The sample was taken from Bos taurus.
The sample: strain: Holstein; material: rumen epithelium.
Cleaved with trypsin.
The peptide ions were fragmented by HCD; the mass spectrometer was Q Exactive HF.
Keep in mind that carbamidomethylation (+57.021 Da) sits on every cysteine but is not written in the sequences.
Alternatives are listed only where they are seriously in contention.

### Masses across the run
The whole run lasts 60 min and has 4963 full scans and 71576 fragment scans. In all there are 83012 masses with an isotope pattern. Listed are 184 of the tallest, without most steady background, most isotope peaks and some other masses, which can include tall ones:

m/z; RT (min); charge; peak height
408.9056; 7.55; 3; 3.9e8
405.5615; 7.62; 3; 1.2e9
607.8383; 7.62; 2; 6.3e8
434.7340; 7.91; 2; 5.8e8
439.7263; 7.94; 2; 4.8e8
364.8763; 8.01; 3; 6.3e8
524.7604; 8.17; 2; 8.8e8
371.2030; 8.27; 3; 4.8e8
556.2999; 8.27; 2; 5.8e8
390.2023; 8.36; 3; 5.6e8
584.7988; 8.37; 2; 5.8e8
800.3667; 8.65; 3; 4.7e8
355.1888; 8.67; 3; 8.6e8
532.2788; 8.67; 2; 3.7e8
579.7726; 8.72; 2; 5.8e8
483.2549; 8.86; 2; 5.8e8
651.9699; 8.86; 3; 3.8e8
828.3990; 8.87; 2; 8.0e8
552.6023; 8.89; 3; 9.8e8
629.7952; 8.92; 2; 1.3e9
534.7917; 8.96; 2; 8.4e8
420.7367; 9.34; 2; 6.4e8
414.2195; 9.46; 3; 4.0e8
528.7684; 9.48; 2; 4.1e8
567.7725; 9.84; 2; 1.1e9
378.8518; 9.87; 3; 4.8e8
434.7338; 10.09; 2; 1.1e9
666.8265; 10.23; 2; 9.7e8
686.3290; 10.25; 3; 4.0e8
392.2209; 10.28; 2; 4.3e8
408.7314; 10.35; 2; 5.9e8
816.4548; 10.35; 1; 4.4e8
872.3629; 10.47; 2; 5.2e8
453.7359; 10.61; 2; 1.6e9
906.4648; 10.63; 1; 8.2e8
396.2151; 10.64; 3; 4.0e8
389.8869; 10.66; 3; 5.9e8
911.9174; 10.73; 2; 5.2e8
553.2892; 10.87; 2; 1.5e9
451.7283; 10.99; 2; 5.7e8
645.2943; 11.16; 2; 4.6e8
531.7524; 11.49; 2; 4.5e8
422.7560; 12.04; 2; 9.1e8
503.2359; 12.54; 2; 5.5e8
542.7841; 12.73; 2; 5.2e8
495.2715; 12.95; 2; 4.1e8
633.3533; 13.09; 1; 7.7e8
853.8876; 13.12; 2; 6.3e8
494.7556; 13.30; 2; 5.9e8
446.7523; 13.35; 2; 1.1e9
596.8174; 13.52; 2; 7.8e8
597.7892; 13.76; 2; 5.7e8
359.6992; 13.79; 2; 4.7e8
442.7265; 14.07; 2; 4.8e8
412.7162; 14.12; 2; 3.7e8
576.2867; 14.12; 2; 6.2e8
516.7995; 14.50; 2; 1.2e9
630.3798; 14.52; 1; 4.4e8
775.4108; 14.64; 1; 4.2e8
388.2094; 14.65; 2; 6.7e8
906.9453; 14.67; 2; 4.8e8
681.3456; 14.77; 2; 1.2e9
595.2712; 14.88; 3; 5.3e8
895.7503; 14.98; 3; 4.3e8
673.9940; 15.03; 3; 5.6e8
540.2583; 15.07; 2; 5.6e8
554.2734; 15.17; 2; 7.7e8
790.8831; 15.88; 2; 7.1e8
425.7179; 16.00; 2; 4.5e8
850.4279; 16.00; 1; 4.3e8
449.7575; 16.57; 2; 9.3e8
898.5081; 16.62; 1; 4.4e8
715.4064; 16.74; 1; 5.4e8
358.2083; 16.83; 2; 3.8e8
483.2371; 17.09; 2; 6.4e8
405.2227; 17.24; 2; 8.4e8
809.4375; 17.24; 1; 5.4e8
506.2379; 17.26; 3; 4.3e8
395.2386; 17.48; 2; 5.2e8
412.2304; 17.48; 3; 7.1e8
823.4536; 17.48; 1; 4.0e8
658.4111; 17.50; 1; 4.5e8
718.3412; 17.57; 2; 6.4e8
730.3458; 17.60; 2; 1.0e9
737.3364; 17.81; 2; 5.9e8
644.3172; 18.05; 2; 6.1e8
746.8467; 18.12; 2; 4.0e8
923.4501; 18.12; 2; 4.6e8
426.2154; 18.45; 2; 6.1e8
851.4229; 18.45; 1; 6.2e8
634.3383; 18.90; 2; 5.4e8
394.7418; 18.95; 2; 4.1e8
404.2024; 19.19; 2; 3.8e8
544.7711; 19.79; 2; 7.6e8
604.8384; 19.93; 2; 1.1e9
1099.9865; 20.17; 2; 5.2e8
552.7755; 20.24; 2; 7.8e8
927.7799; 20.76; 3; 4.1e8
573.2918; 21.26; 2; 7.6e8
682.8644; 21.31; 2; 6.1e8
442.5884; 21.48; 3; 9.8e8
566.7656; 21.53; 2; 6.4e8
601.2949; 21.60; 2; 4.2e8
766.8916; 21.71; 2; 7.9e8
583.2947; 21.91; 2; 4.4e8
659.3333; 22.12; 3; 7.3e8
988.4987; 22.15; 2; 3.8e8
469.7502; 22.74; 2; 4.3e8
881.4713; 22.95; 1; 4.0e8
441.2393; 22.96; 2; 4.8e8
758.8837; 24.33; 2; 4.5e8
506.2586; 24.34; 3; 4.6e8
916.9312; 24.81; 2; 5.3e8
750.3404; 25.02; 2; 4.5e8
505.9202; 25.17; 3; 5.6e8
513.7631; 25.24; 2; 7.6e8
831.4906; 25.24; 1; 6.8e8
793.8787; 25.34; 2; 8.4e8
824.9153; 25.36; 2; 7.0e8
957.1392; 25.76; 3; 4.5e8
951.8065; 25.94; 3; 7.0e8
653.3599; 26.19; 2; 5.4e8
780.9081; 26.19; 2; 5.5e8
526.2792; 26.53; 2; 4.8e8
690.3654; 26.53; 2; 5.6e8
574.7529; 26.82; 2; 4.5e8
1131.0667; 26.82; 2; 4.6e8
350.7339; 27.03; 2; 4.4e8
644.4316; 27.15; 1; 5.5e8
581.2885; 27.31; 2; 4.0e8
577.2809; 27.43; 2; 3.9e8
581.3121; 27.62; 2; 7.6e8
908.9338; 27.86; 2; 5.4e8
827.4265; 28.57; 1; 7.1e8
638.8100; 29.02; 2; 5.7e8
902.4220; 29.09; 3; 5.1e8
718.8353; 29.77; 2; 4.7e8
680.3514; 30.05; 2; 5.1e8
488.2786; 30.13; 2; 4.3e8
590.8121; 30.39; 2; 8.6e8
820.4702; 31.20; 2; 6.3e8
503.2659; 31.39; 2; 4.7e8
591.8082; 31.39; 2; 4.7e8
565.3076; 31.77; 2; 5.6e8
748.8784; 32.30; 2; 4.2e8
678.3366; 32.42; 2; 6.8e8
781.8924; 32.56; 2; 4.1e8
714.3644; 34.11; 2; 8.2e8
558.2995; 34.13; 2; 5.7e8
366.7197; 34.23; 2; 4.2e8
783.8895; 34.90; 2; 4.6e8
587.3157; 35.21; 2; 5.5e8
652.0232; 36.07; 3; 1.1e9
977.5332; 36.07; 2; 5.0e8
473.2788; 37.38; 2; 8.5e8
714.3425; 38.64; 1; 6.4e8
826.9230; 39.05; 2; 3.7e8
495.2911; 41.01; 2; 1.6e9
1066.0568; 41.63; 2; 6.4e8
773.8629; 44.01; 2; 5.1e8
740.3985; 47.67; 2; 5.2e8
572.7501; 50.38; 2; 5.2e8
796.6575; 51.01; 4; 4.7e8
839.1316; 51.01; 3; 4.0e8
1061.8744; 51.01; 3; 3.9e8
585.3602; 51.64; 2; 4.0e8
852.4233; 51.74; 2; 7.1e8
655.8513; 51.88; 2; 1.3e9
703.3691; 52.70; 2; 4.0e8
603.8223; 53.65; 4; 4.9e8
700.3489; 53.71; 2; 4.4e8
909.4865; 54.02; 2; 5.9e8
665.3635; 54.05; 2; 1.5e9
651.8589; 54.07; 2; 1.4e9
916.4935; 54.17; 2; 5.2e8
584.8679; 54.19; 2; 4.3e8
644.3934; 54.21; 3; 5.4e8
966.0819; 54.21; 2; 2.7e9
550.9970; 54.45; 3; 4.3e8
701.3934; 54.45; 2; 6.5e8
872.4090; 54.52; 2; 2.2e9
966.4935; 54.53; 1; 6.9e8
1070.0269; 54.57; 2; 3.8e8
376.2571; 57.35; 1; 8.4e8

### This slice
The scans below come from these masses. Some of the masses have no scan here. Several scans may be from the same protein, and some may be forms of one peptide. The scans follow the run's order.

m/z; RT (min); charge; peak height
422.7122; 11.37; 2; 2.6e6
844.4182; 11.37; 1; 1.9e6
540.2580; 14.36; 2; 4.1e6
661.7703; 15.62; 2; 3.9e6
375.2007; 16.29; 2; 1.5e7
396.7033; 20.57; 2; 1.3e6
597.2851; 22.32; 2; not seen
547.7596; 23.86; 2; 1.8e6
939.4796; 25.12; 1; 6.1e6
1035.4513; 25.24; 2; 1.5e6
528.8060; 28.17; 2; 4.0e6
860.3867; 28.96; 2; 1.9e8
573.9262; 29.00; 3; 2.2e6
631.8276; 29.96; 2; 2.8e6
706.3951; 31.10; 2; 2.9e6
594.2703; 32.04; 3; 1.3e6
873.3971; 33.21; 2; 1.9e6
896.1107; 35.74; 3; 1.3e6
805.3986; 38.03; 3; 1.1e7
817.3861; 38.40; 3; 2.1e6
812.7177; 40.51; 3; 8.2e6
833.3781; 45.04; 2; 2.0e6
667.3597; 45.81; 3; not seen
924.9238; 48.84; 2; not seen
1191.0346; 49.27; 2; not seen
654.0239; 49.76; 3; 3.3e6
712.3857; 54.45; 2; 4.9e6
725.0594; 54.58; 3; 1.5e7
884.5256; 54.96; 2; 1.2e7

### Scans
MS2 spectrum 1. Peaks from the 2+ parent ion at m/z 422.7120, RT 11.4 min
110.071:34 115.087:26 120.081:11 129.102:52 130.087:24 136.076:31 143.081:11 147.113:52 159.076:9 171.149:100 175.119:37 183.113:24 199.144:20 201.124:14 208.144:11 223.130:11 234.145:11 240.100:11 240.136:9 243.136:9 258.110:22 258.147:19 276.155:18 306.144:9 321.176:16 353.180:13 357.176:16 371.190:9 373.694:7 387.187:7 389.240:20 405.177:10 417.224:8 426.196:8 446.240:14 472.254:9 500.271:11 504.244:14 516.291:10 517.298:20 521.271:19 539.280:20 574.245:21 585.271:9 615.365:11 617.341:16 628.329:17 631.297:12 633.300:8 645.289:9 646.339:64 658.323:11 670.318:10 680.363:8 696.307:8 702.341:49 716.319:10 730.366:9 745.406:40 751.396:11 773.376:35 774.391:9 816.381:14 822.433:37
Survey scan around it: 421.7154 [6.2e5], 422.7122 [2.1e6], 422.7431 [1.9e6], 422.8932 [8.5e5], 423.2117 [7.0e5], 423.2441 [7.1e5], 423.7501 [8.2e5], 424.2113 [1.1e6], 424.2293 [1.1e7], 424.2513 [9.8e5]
Fragment assignments:
115.087 a2
129.102 y1-18
130.087 y1-17
136.076 imm(Y)
143.081 b2
147.113 y1
306.144 b3
387.187 y6^2
426.196 y3
521.271 y4-18
539.280 y4
702.341 y5
773.376 y6
Best hit: AAYLQEK with a sodium ion in place of a proton (+21.982 Da) (unlocalised), probability 90%

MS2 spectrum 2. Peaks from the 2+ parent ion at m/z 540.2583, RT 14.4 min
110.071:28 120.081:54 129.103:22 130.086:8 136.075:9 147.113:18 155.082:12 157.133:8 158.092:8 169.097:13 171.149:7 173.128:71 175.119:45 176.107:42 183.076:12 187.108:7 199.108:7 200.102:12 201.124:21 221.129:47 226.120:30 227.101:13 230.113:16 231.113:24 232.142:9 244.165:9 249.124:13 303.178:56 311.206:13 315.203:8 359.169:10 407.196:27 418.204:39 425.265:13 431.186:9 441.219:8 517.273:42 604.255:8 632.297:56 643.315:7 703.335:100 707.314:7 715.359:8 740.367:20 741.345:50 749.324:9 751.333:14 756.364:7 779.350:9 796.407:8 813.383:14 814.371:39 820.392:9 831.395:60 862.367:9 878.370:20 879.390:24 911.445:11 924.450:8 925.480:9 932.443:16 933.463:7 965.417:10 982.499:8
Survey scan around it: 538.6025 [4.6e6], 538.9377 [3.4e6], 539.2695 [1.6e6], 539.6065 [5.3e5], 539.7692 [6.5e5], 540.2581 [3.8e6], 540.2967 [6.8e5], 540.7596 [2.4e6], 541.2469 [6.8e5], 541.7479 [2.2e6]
Fragment assignments:
120.081 imm(F)
158.092 y1-17
175.119 y1
200.102 QA internal
221.129 a2
230.113 TQ internal
231.113 b2-18
232.142 y2
249.124 b2
303.178 y3
359.169 b3-18
407.196 y8-18^2
418.204 y4
517.273 y5
632.297 y6
703.335 y7
813.383 y8-18
814.371 y8-17
831.395 y8
932.443 y9
Best hit: FTQADVDAGR, probability 99%

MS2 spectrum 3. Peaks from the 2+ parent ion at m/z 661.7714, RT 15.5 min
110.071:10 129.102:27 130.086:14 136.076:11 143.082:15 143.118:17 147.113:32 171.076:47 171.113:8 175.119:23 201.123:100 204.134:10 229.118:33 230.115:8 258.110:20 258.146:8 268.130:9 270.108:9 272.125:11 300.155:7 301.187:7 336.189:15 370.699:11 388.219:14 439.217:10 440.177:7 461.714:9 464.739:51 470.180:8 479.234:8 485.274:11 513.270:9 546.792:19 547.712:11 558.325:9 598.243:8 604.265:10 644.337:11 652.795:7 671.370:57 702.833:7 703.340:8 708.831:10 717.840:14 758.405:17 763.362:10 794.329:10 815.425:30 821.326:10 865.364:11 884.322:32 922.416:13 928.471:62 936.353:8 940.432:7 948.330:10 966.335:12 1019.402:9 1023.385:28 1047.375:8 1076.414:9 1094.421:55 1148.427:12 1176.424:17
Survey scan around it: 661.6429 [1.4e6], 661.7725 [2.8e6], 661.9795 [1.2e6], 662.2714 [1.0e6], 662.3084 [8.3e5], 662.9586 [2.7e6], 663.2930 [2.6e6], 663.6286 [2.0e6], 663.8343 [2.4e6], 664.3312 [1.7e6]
Fragment assignments:
129.102 y1-18
130.086 y1-17
136.076 imm(Y)
147.113 y1
201.123 a2
229.118 b2
258.146 y2-18
300.155 b3
439.217 y3
547.712 y10^2
821.326 y7
884.322 b9
936.353 y8
1023.385 y9
1047.375 b10
1076.414 y10-18
1094.421 y10
1148.427 a11
1176.424 b11
Best hit: DIASDTSGDYEK plus a sodium ion in place of a proton (+21.982 Da), site not determined, probability 90%

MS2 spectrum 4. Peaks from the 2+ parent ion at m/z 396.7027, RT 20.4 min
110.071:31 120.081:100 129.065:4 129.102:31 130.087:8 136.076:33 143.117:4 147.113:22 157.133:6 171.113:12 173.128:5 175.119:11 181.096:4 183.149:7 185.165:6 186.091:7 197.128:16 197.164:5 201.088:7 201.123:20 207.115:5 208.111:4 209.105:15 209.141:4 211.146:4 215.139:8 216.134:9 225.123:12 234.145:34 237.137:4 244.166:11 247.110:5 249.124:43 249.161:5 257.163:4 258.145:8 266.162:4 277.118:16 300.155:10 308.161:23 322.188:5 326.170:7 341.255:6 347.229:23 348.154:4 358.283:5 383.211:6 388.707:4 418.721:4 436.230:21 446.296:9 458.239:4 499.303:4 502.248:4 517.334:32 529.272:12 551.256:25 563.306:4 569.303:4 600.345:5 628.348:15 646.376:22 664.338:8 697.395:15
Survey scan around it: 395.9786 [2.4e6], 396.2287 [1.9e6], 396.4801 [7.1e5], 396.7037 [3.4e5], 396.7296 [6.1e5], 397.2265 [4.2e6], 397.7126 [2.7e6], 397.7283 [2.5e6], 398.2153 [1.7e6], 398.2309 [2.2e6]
Fragment assignments:
120.081 imm(F)
129.065 b2
175.119 y1
300.155 ALD internal
322.188 y2
436.230 y4
551.256 y5
664.338 y6
Best hit: GALDGGFR, probability 99%
Apparently also in the isolation window: FEAVLSK (2+, m/z 397.23): y1 147.113, y2 234.145, b2 277.118, y3 347.229, b3 348.154, y4 446.296, y5 517.334, y6 646.376

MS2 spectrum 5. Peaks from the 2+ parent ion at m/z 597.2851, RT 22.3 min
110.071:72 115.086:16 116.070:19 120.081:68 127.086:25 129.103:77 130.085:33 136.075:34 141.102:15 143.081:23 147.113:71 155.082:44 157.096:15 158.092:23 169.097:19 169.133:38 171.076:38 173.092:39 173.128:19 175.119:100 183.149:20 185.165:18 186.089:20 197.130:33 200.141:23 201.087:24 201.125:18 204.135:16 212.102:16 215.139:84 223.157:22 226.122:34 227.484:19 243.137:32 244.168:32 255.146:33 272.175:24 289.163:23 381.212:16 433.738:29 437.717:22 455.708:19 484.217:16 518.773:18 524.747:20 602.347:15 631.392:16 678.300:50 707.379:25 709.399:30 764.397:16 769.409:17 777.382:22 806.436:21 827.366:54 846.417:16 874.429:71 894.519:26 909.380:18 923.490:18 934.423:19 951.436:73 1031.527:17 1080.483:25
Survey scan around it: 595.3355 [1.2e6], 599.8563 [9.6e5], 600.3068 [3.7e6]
Fragment assignments:
120.081 imm(F)
129.103 y1-18
130.085 y1-17
147.113 y1
215.139 a2
243.137 b2
707.379 y6
934.423 y8-17
951.436 y8
1080.483 y9
Best hit: LEDEGEQFVK, probability 90%

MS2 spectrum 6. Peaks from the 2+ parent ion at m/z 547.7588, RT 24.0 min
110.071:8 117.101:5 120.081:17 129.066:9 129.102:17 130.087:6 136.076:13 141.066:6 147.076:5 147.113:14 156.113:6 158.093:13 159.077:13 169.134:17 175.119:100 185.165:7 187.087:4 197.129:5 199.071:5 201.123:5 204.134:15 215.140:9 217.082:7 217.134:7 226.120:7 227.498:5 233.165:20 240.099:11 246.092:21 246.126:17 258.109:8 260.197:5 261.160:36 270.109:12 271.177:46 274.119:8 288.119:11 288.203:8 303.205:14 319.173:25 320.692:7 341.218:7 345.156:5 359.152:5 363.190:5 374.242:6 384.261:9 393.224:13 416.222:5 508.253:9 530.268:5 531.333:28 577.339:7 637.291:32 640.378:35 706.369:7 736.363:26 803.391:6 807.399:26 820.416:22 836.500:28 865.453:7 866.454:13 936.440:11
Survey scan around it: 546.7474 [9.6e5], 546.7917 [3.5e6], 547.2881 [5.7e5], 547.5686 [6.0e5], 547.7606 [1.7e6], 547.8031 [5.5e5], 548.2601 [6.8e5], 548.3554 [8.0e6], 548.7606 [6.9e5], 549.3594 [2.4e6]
Fragment assignments:
120.081 imm(F)
141.066 b2-18
158.093 y1-17
159.077 b2
175.119 y1
270.109 b3-18
288.119 b3
359.152 b4
393.224 y3
508.253 y4
637.291 y5
736.363 y6
807.399 y7
936.440 y8
Best hit: ASEAVEDAFR, probability 99%

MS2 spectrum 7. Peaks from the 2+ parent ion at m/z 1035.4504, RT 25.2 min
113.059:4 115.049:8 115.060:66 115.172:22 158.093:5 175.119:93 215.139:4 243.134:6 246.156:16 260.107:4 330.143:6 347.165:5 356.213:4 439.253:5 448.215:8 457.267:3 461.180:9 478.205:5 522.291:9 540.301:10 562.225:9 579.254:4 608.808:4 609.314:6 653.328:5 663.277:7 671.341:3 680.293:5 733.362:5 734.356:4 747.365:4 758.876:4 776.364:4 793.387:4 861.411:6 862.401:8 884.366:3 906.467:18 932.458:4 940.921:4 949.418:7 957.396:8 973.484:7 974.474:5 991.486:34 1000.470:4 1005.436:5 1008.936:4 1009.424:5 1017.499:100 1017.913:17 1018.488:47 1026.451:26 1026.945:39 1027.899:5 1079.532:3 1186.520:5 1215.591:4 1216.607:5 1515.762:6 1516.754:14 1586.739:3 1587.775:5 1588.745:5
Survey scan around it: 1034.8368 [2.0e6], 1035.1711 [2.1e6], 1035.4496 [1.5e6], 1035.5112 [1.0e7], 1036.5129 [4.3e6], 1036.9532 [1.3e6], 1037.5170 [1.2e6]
Fragment assignments: none made
Best hit: none found

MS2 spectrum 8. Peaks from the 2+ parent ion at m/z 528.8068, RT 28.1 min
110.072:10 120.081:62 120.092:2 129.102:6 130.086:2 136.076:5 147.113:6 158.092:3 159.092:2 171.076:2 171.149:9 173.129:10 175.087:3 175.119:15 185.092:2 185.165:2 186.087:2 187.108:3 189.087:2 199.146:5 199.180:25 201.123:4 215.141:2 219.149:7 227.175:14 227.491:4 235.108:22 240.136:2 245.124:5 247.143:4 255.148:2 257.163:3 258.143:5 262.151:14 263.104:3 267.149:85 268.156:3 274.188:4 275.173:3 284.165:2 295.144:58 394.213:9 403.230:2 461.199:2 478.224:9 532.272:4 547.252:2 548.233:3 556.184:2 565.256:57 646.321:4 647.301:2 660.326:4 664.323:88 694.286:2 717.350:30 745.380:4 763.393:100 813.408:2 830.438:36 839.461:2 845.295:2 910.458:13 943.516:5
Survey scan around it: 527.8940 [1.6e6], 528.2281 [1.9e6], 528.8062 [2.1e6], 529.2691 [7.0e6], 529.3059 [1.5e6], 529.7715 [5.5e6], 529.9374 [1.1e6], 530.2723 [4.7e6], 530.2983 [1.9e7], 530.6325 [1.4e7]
Fragment assignments:
158.092 y1-17
175.119 y1
199.180 a2
227.175 b2
257.163 y2-17
274.188 y2
403.230 y3
532.272 y4
660.326 y5
717.350 y6
813.408 y7-17
830.438 y7
943.516 y8
Best hit: LLLGQEEVR, probability 99%
Apparently also in the isolation window: FFVVSSESR (2+, m/z 529.27): y2 262.151, b2 295.144, b3 394.213, y4 478.224, y5 565.256, y6 664.323, y7 763.393, y8 910.458

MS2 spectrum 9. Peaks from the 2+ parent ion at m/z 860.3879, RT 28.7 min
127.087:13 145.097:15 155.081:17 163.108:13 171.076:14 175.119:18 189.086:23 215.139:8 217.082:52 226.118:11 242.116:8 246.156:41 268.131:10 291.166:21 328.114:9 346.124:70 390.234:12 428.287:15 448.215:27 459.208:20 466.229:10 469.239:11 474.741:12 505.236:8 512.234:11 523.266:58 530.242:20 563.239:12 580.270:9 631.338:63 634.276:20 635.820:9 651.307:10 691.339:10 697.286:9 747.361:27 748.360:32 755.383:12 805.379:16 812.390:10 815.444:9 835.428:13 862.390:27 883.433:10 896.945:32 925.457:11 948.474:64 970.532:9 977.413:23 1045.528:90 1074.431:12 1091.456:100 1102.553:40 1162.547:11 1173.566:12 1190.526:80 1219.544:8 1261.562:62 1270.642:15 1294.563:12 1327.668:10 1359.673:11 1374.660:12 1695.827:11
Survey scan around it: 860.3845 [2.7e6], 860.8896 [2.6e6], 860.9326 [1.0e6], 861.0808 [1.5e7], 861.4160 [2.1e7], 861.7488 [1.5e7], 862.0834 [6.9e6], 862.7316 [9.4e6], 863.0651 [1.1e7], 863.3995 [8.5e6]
Fragment assignments:
175.119 y1
189.086 a2
217.082 b2
246.156 y2
328.114 b3-18
346.124 b3
448.215 y4
459.208 b4
512.234 b5-18
530.242 b5
563.239 y5
634.276 y6
747.361 y7
862.390 y8
977.413 y9
1074.431 y10-17
1091.456 y10
1190.526 y11
1261.562 y12
Best hit: SEELAVNDDLADSDAR, probability 99%

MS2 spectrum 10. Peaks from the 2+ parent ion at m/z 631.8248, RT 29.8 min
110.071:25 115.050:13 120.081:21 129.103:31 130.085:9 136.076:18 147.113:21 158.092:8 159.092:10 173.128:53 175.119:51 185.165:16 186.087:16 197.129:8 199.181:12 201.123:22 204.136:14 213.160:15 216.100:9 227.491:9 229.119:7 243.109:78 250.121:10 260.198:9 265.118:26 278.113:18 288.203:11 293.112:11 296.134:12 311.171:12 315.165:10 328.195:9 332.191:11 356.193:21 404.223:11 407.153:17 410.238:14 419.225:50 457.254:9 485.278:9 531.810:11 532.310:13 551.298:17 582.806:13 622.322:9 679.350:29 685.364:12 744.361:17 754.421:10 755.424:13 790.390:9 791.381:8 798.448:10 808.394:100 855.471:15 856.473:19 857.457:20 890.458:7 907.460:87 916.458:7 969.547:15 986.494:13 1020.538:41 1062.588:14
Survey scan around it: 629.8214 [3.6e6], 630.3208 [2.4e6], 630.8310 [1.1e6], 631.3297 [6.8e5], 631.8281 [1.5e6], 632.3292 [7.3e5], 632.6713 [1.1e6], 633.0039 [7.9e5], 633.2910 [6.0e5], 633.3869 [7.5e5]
Fragment assignments:
115.050 b2
120.081 imm(F)
158.092 y1-17
175.119 y1
243.109 b3
328.195 a4
356.193 b4
404.223 y3
551.298 y4
679.350 y5
790.390 y6-18
808.394 y6
907.460 y7
1020.538 y8
Best hit: GGQLVEQFTQR, probability 99%

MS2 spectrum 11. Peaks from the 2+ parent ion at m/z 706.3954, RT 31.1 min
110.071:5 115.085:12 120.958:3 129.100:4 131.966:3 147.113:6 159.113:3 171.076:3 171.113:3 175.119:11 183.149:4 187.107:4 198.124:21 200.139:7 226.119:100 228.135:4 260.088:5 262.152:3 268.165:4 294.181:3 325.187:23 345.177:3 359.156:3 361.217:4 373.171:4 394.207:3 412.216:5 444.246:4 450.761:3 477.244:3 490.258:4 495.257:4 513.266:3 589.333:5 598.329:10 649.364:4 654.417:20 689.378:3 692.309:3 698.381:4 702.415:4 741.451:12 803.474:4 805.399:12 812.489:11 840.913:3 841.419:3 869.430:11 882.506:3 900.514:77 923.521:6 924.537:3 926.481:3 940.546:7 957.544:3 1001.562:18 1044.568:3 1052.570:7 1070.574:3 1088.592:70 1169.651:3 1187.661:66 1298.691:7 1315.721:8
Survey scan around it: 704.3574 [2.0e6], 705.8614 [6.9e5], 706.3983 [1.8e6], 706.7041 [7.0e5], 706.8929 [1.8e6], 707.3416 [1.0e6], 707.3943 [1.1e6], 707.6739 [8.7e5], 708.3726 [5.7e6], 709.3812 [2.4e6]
Fragment assignments:
147.113 y1
159.113 a2
187.107 b2
359.156 b4
654.417 y6
741.451 y7
812.489 y8
923.521 y9-17
940.546 y9
Best hit: VSDGLQASPPVTLK, probability 90%

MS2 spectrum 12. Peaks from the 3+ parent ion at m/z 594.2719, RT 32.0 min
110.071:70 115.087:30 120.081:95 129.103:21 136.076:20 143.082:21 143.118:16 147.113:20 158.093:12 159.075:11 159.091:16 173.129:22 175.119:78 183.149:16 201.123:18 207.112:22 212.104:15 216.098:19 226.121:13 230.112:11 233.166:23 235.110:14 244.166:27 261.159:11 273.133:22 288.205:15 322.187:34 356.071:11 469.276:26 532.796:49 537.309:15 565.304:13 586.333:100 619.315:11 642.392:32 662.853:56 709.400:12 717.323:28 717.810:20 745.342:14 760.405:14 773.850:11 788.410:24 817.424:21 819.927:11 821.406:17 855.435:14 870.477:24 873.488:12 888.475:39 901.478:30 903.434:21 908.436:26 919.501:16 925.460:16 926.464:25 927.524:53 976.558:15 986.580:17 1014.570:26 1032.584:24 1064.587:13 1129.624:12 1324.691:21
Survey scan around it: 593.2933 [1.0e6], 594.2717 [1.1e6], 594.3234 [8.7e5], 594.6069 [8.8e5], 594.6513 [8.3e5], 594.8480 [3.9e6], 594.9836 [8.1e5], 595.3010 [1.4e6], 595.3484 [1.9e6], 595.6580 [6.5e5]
Fragment assignments:
110.071 imm(H)
120.081 imm(F)
158.093 y1-17
175.119 y1
207.112 a2
216.098 SAG internal
235.110 b2
322.187 y2
773.850 y14^2
821.406 y7
908.436 y8
Best hit: FSLSDGEHSSAGHFFR, probability 90%

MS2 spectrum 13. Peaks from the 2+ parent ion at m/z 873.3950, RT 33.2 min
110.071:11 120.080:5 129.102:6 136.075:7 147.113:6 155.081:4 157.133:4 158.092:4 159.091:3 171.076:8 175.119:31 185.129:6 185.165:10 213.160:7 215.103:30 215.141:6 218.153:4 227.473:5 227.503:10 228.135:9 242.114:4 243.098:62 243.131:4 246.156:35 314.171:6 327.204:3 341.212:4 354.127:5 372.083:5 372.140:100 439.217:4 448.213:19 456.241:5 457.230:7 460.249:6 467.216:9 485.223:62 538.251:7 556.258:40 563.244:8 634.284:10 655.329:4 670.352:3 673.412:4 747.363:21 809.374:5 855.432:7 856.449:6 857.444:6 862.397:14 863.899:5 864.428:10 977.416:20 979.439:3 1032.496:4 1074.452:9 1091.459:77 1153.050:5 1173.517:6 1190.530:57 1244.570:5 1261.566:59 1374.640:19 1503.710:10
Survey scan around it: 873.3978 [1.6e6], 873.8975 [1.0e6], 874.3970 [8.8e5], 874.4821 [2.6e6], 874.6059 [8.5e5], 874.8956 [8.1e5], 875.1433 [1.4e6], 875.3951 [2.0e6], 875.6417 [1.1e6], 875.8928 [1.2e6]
Relative to scan 9, the neutral mass is about 26.01 Da heavier. Recurring here: that scan's y5, y6, y7, y8, y9, y10, y11 and y12. Moved by the same mass: that scan's b2 to 243.098, b3 to 372.140, b4 to 485.223, b5 to 556.258.
Fragment assignments:
157.133 LA-28 internal
158.092 y1-17
175.119 y1
185.129 LA internal
215.103 a2
243.098 b2
246.156 y2
314.171 ELA internal
354.127 b3-18
372.140 b3
448.213 y4
457.230 a4
467.216 b4-18
485.223 b4
538.251 b5-18
556.258 b5
563.244 y5
634.284 y6
655.329 b6
747.363 y7
862.397 y8
977.416 y9
1091.459 y10
1190.530 y11
1261.566 y12
1374.640 y13
Best hit: [Delta:H(2)C(2)]-SEELAVNDDLADSDAR, probability 70% / other, probability 30%

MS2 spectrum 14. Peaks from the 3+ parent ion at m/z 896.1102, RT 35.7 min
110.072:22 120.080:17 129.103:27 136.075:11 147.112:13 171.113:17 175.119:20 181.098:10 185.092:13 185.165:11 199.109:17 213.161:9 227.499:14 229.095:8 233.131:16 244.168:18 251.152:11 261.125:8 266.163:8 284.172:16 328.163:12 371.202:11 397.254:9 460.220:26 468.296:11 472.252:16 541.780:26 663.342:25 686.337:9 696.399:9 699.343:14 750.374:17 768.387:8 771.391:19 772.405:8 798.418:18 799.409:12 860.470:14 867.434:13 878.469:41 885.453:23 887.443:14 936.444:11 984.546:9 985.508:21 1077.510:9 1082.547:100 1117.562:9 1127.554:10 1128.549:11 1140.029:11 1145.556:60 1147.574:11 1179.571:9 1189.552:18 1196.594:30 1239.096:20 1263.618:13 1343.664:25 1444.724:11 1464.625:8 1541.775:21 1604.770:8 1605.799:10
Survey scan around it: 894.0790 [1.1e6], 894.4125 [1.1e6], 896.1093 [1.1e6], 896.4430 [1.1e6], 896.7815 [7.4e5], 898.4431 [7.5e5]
Fragment assignments:
110.072 imm(H)
120.080 imm(F)
129.103 y1-18
136.075 imm(Y)
147.112 y1
171.113 AV internal
181.098 PT-18 internal
185.092 SP internal
199.109 PT internal
233.131 PY-28 internal
251.152 LH internal
261.125 PY internal
266.163 y2-18
284.172 y2
397.254 y3
460.220 PTFN internal
468.296 y4
541.780 y10^2
696.399 y6
699.343 b9
771.391 y14^2
798.418 b10
867.434 b11-18
885.453 b11
936.444 y17-17^2
985.508 y9
1082.547 y10
1117.562 a13
1127.554 b13-18
1128.549 b13-17
1145.556 b13
1179.571 y11-17
1196.594 y11
1343.664 b15
1444.724 y13
1541.775 y14
1604.770 b17
Best hit: GSKGGPGSAVSPYPTFNPSSDVEALHK, probability 99%

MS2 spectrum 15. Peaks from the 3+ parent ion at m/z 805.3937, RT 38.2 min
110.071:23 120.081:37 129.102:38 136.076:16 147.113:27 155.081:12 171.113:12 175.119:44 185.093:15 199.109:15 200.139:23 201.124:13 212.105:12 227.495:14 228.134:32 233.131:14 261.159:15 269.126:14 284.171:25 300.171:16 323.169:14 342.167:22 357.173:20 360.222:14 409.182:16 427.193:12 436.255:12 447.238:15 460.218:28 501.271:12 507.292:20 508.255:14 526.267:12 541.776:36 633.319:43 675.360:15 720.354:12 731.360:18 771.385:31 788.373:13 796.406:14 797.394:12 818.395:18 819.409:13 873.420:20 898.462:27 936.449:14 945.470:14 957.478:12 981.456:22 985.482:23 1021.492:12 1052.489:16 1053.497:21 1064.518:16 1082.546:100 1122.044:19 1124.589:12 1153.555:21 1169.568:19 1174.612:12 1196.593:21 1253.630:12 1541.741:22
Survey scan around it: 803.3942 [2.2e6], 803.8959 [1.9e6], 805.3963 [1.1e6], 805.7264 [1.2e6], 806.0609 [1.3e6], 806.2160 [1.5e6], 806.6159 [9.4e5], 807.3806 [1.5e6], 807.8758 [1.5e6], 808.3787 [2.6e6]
Against scan 14, this peptide measures about 272.15 Da lighter. Recurring here: that scan's y1, y2, y10, y10^2, y11, y14 and y14^2. Shifted by that mass: scan 14's b9 to 427.193 (b6 here), b10 to 526.267 (b7 here), b13 to 873.420 (b10 here).
Fragment assignments:
110.071 imm(H)
120.081 imm(F)
129.102 y1-18
136.076 imm(Y)
147.113 y1
155.081 GP internal
171.113 AV internal
185.093 SP internal
199.109 PT internal
212.105 b3
269.126 b4
284.171 y2
409.182 b6-18
427.193 b6
460.218 PTFN internal
508.255 b7-18
526.267 b7
541.776 y10^2
771.385 y14^2
873.420 b10
898.462 y8
936.449 y17-17^2
985.482 y9
1021.492 y19-17^2
1053.497 b12-18
1082.546 y10
1196.593 y11
1541.741 y14
Best hit: GGPGSAVSPYPTFNPSSDVEALHK, probability 90%

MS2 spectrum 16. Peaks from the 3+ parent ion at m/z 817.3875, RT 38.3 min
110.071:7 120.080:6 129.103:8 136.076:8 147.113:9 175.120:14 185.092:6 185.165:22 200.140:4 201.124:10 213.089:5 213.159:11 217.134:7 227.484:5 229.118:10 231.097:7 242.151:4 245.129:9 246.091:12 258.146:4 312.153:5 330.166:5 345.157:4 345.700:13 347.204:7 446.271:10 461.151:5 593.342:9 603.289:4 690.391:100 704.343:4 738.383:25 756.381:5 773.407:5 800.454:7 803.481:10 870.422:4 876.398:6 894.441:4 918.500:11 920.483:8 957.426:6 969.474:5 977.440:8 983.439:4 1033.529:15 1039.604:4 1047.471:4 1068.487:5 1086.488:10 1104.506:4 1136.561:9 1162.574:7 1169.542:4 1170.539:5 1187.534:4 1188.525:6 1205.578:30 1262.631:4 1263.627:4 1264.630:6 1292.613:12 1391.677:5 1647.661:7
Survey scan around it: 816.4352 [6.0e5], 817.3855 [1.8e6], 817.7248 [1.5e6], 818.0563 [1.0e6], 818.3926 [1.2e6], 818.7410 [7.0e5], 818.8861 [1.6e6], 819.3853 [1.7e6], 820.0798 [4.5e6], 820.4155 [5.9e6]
Fragment assignments:
110.071 imm(H)
120.080 imm(F)
136.076 imm(Y)
175.120 y1
185.165 a2
201.124 DI-28 internal
213.089 ET-18 internal
213.159 b2
217.134 PF-28 internal
229.118 DI internal
231.097 ET internal
245.129 PF internal
345.700 y6^2
347.204 y3
446.271 y4
461.151 TEDD internal
593.342 y5
690.391 y6
756.381 b6
803.481 y7
870.422 b7
918.500 y8
957.426 b8
1033.529 y9
1068.487 b9-18
1086.488 b9
1162.574 y10
1169.542 b10-18
1170.539 b10-18+i
1187.534 b10
1263.627 y11
1264.630 y11+i
1647.661 b14
Best hit: LVYQHDNSETTEDDIPFVATR, probability 99%

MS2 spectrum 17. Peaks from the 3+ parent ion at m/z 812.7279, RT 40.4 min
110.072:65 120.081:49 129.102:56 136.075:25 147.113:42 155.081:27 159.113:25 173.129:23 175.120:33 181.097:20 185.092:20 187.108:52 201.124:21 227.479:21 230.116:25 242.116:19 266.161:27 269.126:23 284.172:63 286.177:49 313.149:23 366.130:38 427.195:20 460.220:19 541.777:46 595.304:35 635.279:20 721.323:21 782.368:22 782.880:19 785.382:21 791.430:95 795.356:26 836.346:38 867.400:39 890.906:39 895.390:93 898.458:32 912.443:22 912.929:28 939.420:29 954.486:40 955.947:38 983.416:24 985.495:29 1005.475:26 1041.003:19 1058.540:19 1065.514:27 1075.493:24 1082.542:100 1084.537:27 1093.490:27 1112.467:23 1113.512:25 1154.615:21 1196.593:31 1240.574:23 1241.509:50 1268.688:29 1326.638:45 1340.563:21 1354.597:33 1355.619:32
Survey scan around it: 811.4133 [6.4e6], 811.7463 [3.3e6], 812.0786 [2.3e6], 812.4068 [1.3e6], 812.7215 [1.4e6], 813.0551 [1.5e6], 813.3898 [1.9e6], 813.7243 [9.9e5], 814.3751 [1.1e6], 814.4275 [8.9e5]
Fragment assignments: none made
Best hit: no reliable match

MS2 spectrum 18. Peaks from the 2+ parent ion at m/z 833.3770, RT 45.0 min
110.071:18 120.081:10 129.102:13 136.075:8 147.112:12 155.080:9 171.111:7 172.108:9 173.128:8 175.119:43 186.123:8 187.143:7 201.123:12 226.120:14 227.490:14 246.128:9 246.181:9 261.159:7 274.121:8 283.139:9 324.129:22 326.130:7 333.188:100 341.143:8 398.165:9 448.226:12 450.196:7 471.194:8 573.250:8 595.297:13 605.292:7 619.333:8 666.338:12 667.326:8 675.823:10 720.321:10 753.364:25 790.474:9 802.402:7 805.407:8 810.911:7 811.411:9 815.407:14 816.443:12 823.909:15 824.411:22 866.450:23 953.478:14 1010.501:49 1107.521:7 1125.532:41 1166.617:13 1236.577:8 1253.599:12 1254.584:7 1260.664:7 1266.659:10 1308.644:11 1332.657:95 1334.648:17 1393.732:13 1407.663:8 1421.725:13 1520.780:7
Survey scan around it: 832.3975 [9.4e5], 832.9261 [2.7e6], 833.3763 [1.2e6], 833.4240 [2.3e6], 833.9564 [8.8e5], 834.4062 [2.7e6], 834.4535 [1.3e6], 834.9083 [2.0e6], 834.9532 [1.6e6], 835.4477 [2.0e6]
Fragment assignments:
120.081 imm(F)
155.080 GP internal
173.128 SL-28 internal
175.119 y1
201.123 SL internal
226.120 PQ internal
274.121 SW internal
283.139 GPQ internal
341.143 PQD internal
398.165 GPQD internal
448.226 y3
595.297 y4
666.338 y5
675.823 y12^2
753.364 y6
866.450 y7
953.478 y8
1010.501 y9
1107.521 y10-18
1125.532 y10
1236.577 y11-17
1253.599 y11
1407.663 y13
Best hit: EEGPQDGSLSAFSWR, probability 99%

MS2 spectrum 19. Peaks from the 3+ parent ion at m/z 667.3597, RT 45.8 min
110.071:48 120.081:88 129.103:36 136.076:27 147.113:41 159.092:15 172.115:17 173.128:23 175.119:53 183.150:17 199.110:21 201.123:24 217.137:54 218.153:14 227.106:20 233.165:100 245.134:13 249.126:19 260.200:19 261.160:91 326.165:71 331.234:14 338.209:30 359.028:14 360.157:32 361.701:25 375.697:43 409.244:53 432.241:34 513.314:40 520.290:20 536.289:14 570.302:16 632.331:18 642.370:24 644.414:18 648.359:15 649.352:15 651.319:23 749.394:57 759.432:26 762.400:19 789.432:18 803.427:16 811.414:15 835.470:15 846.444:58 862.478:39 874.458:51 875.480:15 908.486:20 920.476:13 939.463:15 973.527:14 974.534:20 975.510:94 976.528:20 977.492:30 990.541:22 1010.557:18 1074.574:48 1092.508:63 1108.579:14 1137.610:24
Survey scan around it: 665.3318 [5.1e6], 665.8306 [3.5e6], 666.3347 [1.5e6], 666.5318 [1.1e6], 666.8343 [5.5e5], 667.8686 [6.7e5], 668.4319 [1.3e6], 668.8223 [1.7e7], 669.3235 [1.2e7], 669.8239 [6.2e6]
Fragment assignments:
110.071 imm(H)
120.081 imm(F)
175.119 y1
326.165 b5^2
375.697 b6^2
432.241 b7^2
520.290 y4
536.289 b4
648.359 y5
651.319 b5
749.394 y6
846.444 b7-17
862.478 y7
973.527 y8-17
990.541 y8
1010.557 b8
1137.610 y9
Best hit: RLEHDVLFQITQFPTR, probability 99%

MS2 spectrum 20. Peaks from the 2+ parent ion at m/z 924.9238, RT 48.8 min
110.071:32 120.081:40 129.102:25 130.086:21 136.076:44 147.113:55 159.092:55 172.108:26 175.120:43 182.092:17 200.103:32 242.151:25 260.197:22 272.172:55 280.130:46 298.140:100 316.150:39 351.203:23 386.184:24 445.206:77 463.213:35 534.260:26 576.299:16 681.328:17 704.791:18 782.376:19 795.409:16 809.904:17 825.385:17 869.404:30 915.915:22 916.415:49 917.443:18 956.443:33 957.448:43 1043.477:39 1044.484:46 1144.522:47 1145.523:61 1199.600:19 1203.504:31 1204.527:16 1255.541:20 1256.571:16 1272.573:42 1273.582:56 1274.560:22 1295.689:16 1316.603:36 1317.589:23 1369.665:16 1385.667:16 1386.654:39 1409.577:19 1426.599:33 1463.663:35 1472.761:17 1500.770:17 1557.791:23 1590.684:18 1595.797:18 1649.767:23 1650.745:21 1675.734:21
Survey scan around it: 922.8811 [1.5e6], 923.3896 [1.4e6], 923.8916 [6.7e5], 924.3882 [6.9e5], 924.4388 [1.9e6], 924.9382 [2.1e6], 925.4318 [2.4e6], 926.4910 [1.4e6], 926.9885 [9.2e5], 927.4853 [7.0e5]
Fragment assignments:
120.081 imm(F)
129.102 y1-18
130.086 y1-17
136.076 imm(Y)
147.113 y1
159.092 imm(W)
172.108 a2
182.092 b2-18
200.103 b2
260.197 y2
386.184 b3
534.260 QEYI internal
825.385 y12^2
915.915 prec-18^2
916.415 prec-17^2
1203.504 y9
1316.603 y10
1409.577 b11-17
1426.599 b11
1463.663 y11
1649.767 y12
Best hit: QAWFIENEEQEYIK + a sodium ion in place of a proton (+21.982 Da) (site open), probability 90%

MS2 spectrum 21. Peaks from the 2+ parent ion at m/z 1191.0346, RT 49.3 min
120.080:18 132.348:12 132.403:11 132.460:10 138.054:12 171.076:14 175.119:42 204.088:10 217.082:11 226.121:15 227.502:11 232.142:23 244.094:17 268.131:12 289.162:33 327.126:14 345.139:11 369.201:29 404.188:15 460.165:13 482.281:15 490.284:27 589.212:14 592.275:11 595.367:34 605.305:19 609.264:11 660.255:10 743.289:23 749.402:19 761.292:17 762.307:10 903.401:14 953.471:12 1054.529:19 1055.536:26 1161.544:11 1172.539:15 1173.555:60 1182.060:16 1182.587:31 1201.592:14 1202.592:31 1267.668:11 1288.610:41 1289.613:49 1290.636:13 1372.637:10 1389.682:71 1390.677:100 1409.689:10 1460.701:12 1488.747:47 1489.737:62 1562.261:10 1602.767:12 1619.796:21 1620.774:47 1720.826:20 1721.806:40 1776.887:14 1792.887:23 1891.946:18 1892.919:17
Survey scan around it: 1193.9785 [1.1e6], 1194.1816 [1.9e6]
Fragment assignments:
120.080 imm(F)
175.119 y1
217.082 b2
232.142 y2
327.126 b3-18
345.139 b3
369.201 y3
460.165 b4
482.281 y4
589.212 b5
595.367 y5
660.255 b6
743.289 b7-18
761.292 b7
953.471 y8
1054.529 y9
1055.536 y9+i
1201.592 y10
1202.592 y10+i
1288.610 y11
1289.613 y11+i
1372.637 y12-17
1389.682 y12
1390.677 y12+i
1488.747 y13
1602.767 y14-17
1619.796 y14
1720.826 y15
Best hit: DTQDEATMVTSFTNEDLLHGR with an M+1 precursor, probability 99%

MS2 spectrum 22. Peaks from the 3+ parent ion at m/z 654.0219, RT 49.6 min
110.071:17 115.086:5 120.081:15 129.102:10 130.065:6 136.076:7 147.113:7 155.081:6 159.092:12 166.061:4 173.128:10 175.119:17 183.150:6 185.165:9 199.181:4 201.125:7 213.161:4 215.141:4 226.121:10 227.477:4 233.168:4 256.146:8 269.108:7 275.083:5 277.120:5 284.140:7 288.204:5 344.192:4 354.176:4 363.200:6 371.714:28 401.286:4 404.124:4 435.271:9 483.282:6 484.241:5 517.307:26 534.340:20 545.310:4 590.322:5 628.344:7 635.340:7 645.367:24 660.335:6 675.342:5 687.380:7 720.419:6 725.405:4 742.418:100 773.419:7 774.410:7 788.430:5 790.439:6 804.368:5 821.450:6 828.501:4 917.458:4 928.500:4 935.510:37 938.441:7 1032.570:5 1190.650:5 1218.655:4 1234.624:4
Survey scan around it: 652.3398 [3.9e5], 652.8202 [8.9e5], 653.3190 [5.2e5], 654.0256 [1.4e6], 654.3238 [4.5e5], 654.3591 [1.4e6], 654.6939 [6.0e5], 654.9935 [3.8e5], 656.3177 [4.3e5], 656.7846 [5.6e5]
Fragment assignments:
110.071 imm(H)
155.081 GP internal
159.092 imm(W)
175.119 y1
215.141 TL internal
226.121 PQ internal
256.146 PW-28 internal
284.140 PW internal
288.204 y2
354.176 PQGA internal
363.200 y7-17^2
371.714 y7^2
435.271 b4
517.307 y5
534.340 b5
628.344 y6-17
645.367 y6
720.419 b6
742.418 y7
928.500 y8
935.510 b9
1032.570 b10
Best hit: ALLHVWTGGPWPQGATLR, probability 99%

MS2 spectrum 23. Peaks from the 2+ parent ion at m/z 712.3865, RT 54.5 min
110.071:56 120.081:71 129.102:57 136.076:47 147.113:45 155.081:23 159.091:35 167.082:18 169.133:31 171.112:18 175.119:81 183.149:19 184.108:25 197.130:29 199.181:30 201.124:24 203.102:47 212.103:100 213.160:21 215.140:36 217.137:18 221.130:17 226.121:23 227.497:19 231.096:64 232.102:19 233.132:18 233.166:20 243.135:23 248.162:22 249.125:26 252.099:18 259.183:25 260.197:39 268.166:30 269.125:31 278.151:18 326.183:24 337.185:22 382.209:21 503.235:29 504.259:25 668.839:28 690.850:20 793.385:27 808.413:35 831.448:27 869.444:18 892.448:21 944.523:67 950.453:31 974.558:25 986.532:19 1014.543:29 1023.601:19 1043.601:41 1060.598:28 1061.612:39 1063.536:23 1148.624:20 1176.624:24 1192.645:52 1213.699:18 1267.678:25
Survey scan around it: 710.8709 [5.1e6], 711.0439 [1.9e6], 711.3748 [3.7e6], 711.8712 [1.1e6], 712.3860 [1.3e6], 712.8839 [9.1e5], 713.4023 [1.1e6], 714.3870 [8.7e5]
Fragment assignments:
129.102 a2
147.113 y1
248.162 y2
950.453 b9
1023.601 y9
1063.536 b10
1148.624 a11
1176.624 b11
1267.678 y11
Best hit: GVDEATIIEILTK with a sodium ion in place of a proton (+21.982 Da); the site is not settled, probability 40% / other, probability 60%

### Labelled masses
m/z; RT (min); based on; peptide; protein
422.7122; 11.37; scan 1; AAYLQEK and a sodium ion in place of a proton (+21.982 Da), position not fixed by the fragments; ANXA1
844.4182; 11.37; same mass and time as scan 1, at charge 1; AAYLQEK and a sodium ion in place of a proton (+21.982 Da), position not fixed by the fragments; ANXA1
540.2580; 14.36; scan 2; FTQADVDAGR; CSPG4
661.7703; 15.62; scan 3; DIASDTSGDYEK and a sodium ion in place of a proton (+21.982 Da), position not fixed by the fragments; ANXA1
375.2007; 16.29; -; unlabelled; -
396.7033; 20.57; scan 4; GALDGGFR; CSPG4
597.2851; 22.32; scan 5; LEDEGEQFVK; SCP2
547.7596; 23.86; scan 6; ASEAVEDAFR; CSPG4
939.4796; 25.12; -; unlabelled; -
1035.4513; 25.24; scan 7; unlabelled; -
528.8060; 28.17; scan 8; LLLGQEEVR; CSPG4
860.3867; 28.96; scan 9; SEELAVNDDLADSDAR; ANXA1
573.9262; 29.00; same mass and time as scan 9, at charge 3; SEELAVNDDLADSDAR; ANXA1
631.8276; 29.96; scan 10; GGQLVEQFTQR; CSPG4
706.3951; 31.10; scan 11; VSDGLQASPPVTLK; CSPG4
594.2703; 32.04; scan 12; FSLSDGEHSSAGHFFR; CSPG4
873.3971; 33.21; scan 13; [Delta:H(2)C(2)]-SEELAVNDDLADSDAR (uncertain); ANXA1, if the peptide is right
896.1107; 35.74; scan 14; GSKGGPGSAVSPYPTFNPSSDVEALHK; ANXA1
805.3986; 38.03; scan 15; GGPGSAVSPYPTFNPSSDVEALHK; ANXA1
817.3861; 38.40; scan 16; LVYQHDNSETTEDDIPFVATR; CSPG4
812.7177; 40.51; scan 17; unlabelled; -
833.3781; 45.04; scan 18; EEGPQDGSLSAFSWR; CSPG4
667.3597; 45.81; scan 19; RLEHDVLFQITQFPTR; CSPG4
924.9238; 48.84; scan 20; QAWFIENEEQEYIK and a sodium ion in place of a proton (+21.982 Da), position not fixed by the fragments; ANXA1
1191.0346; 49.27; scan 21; DTQDEATMVTSFTNEDLLHGR with an M+1 precursor; CSPG4
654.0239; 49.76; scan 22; ALLHVWTGGPWPQGATLR; CSPG4
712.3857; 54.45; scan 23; GVDEATIIEILTK plus a sodium ion in place of a proton (+21.982 Da), site not determined (only a guess); ANXA1, if the peptide is right
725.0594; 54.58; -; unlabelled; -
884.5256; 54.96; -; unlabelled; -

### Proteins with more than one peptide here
- Scans 1, 3, 9, 14, 15 and 20: 6 peptides of Annexin A1 (ANXA1, P46193). These scans cover residues 10-23, 27-53, 82-88, 167-178 and 189-204 of its 346 residues. Scans 13 and 23 may belong here too.
- Scans 2, 4, 6, 8, 10, 11, 12, 16, 18, 19, 21 and 22: 12 peptides of Chondroitin sulfate proteoglycan 4 (CSPG4, F1MY84). These scans cover residues 87-95, 639-652, 862-871, 946-987, 1406-1420, 1547-1570, 1739-1754, 1891-1900, 2042-2059 and 2103-2113 of its 2319 residues.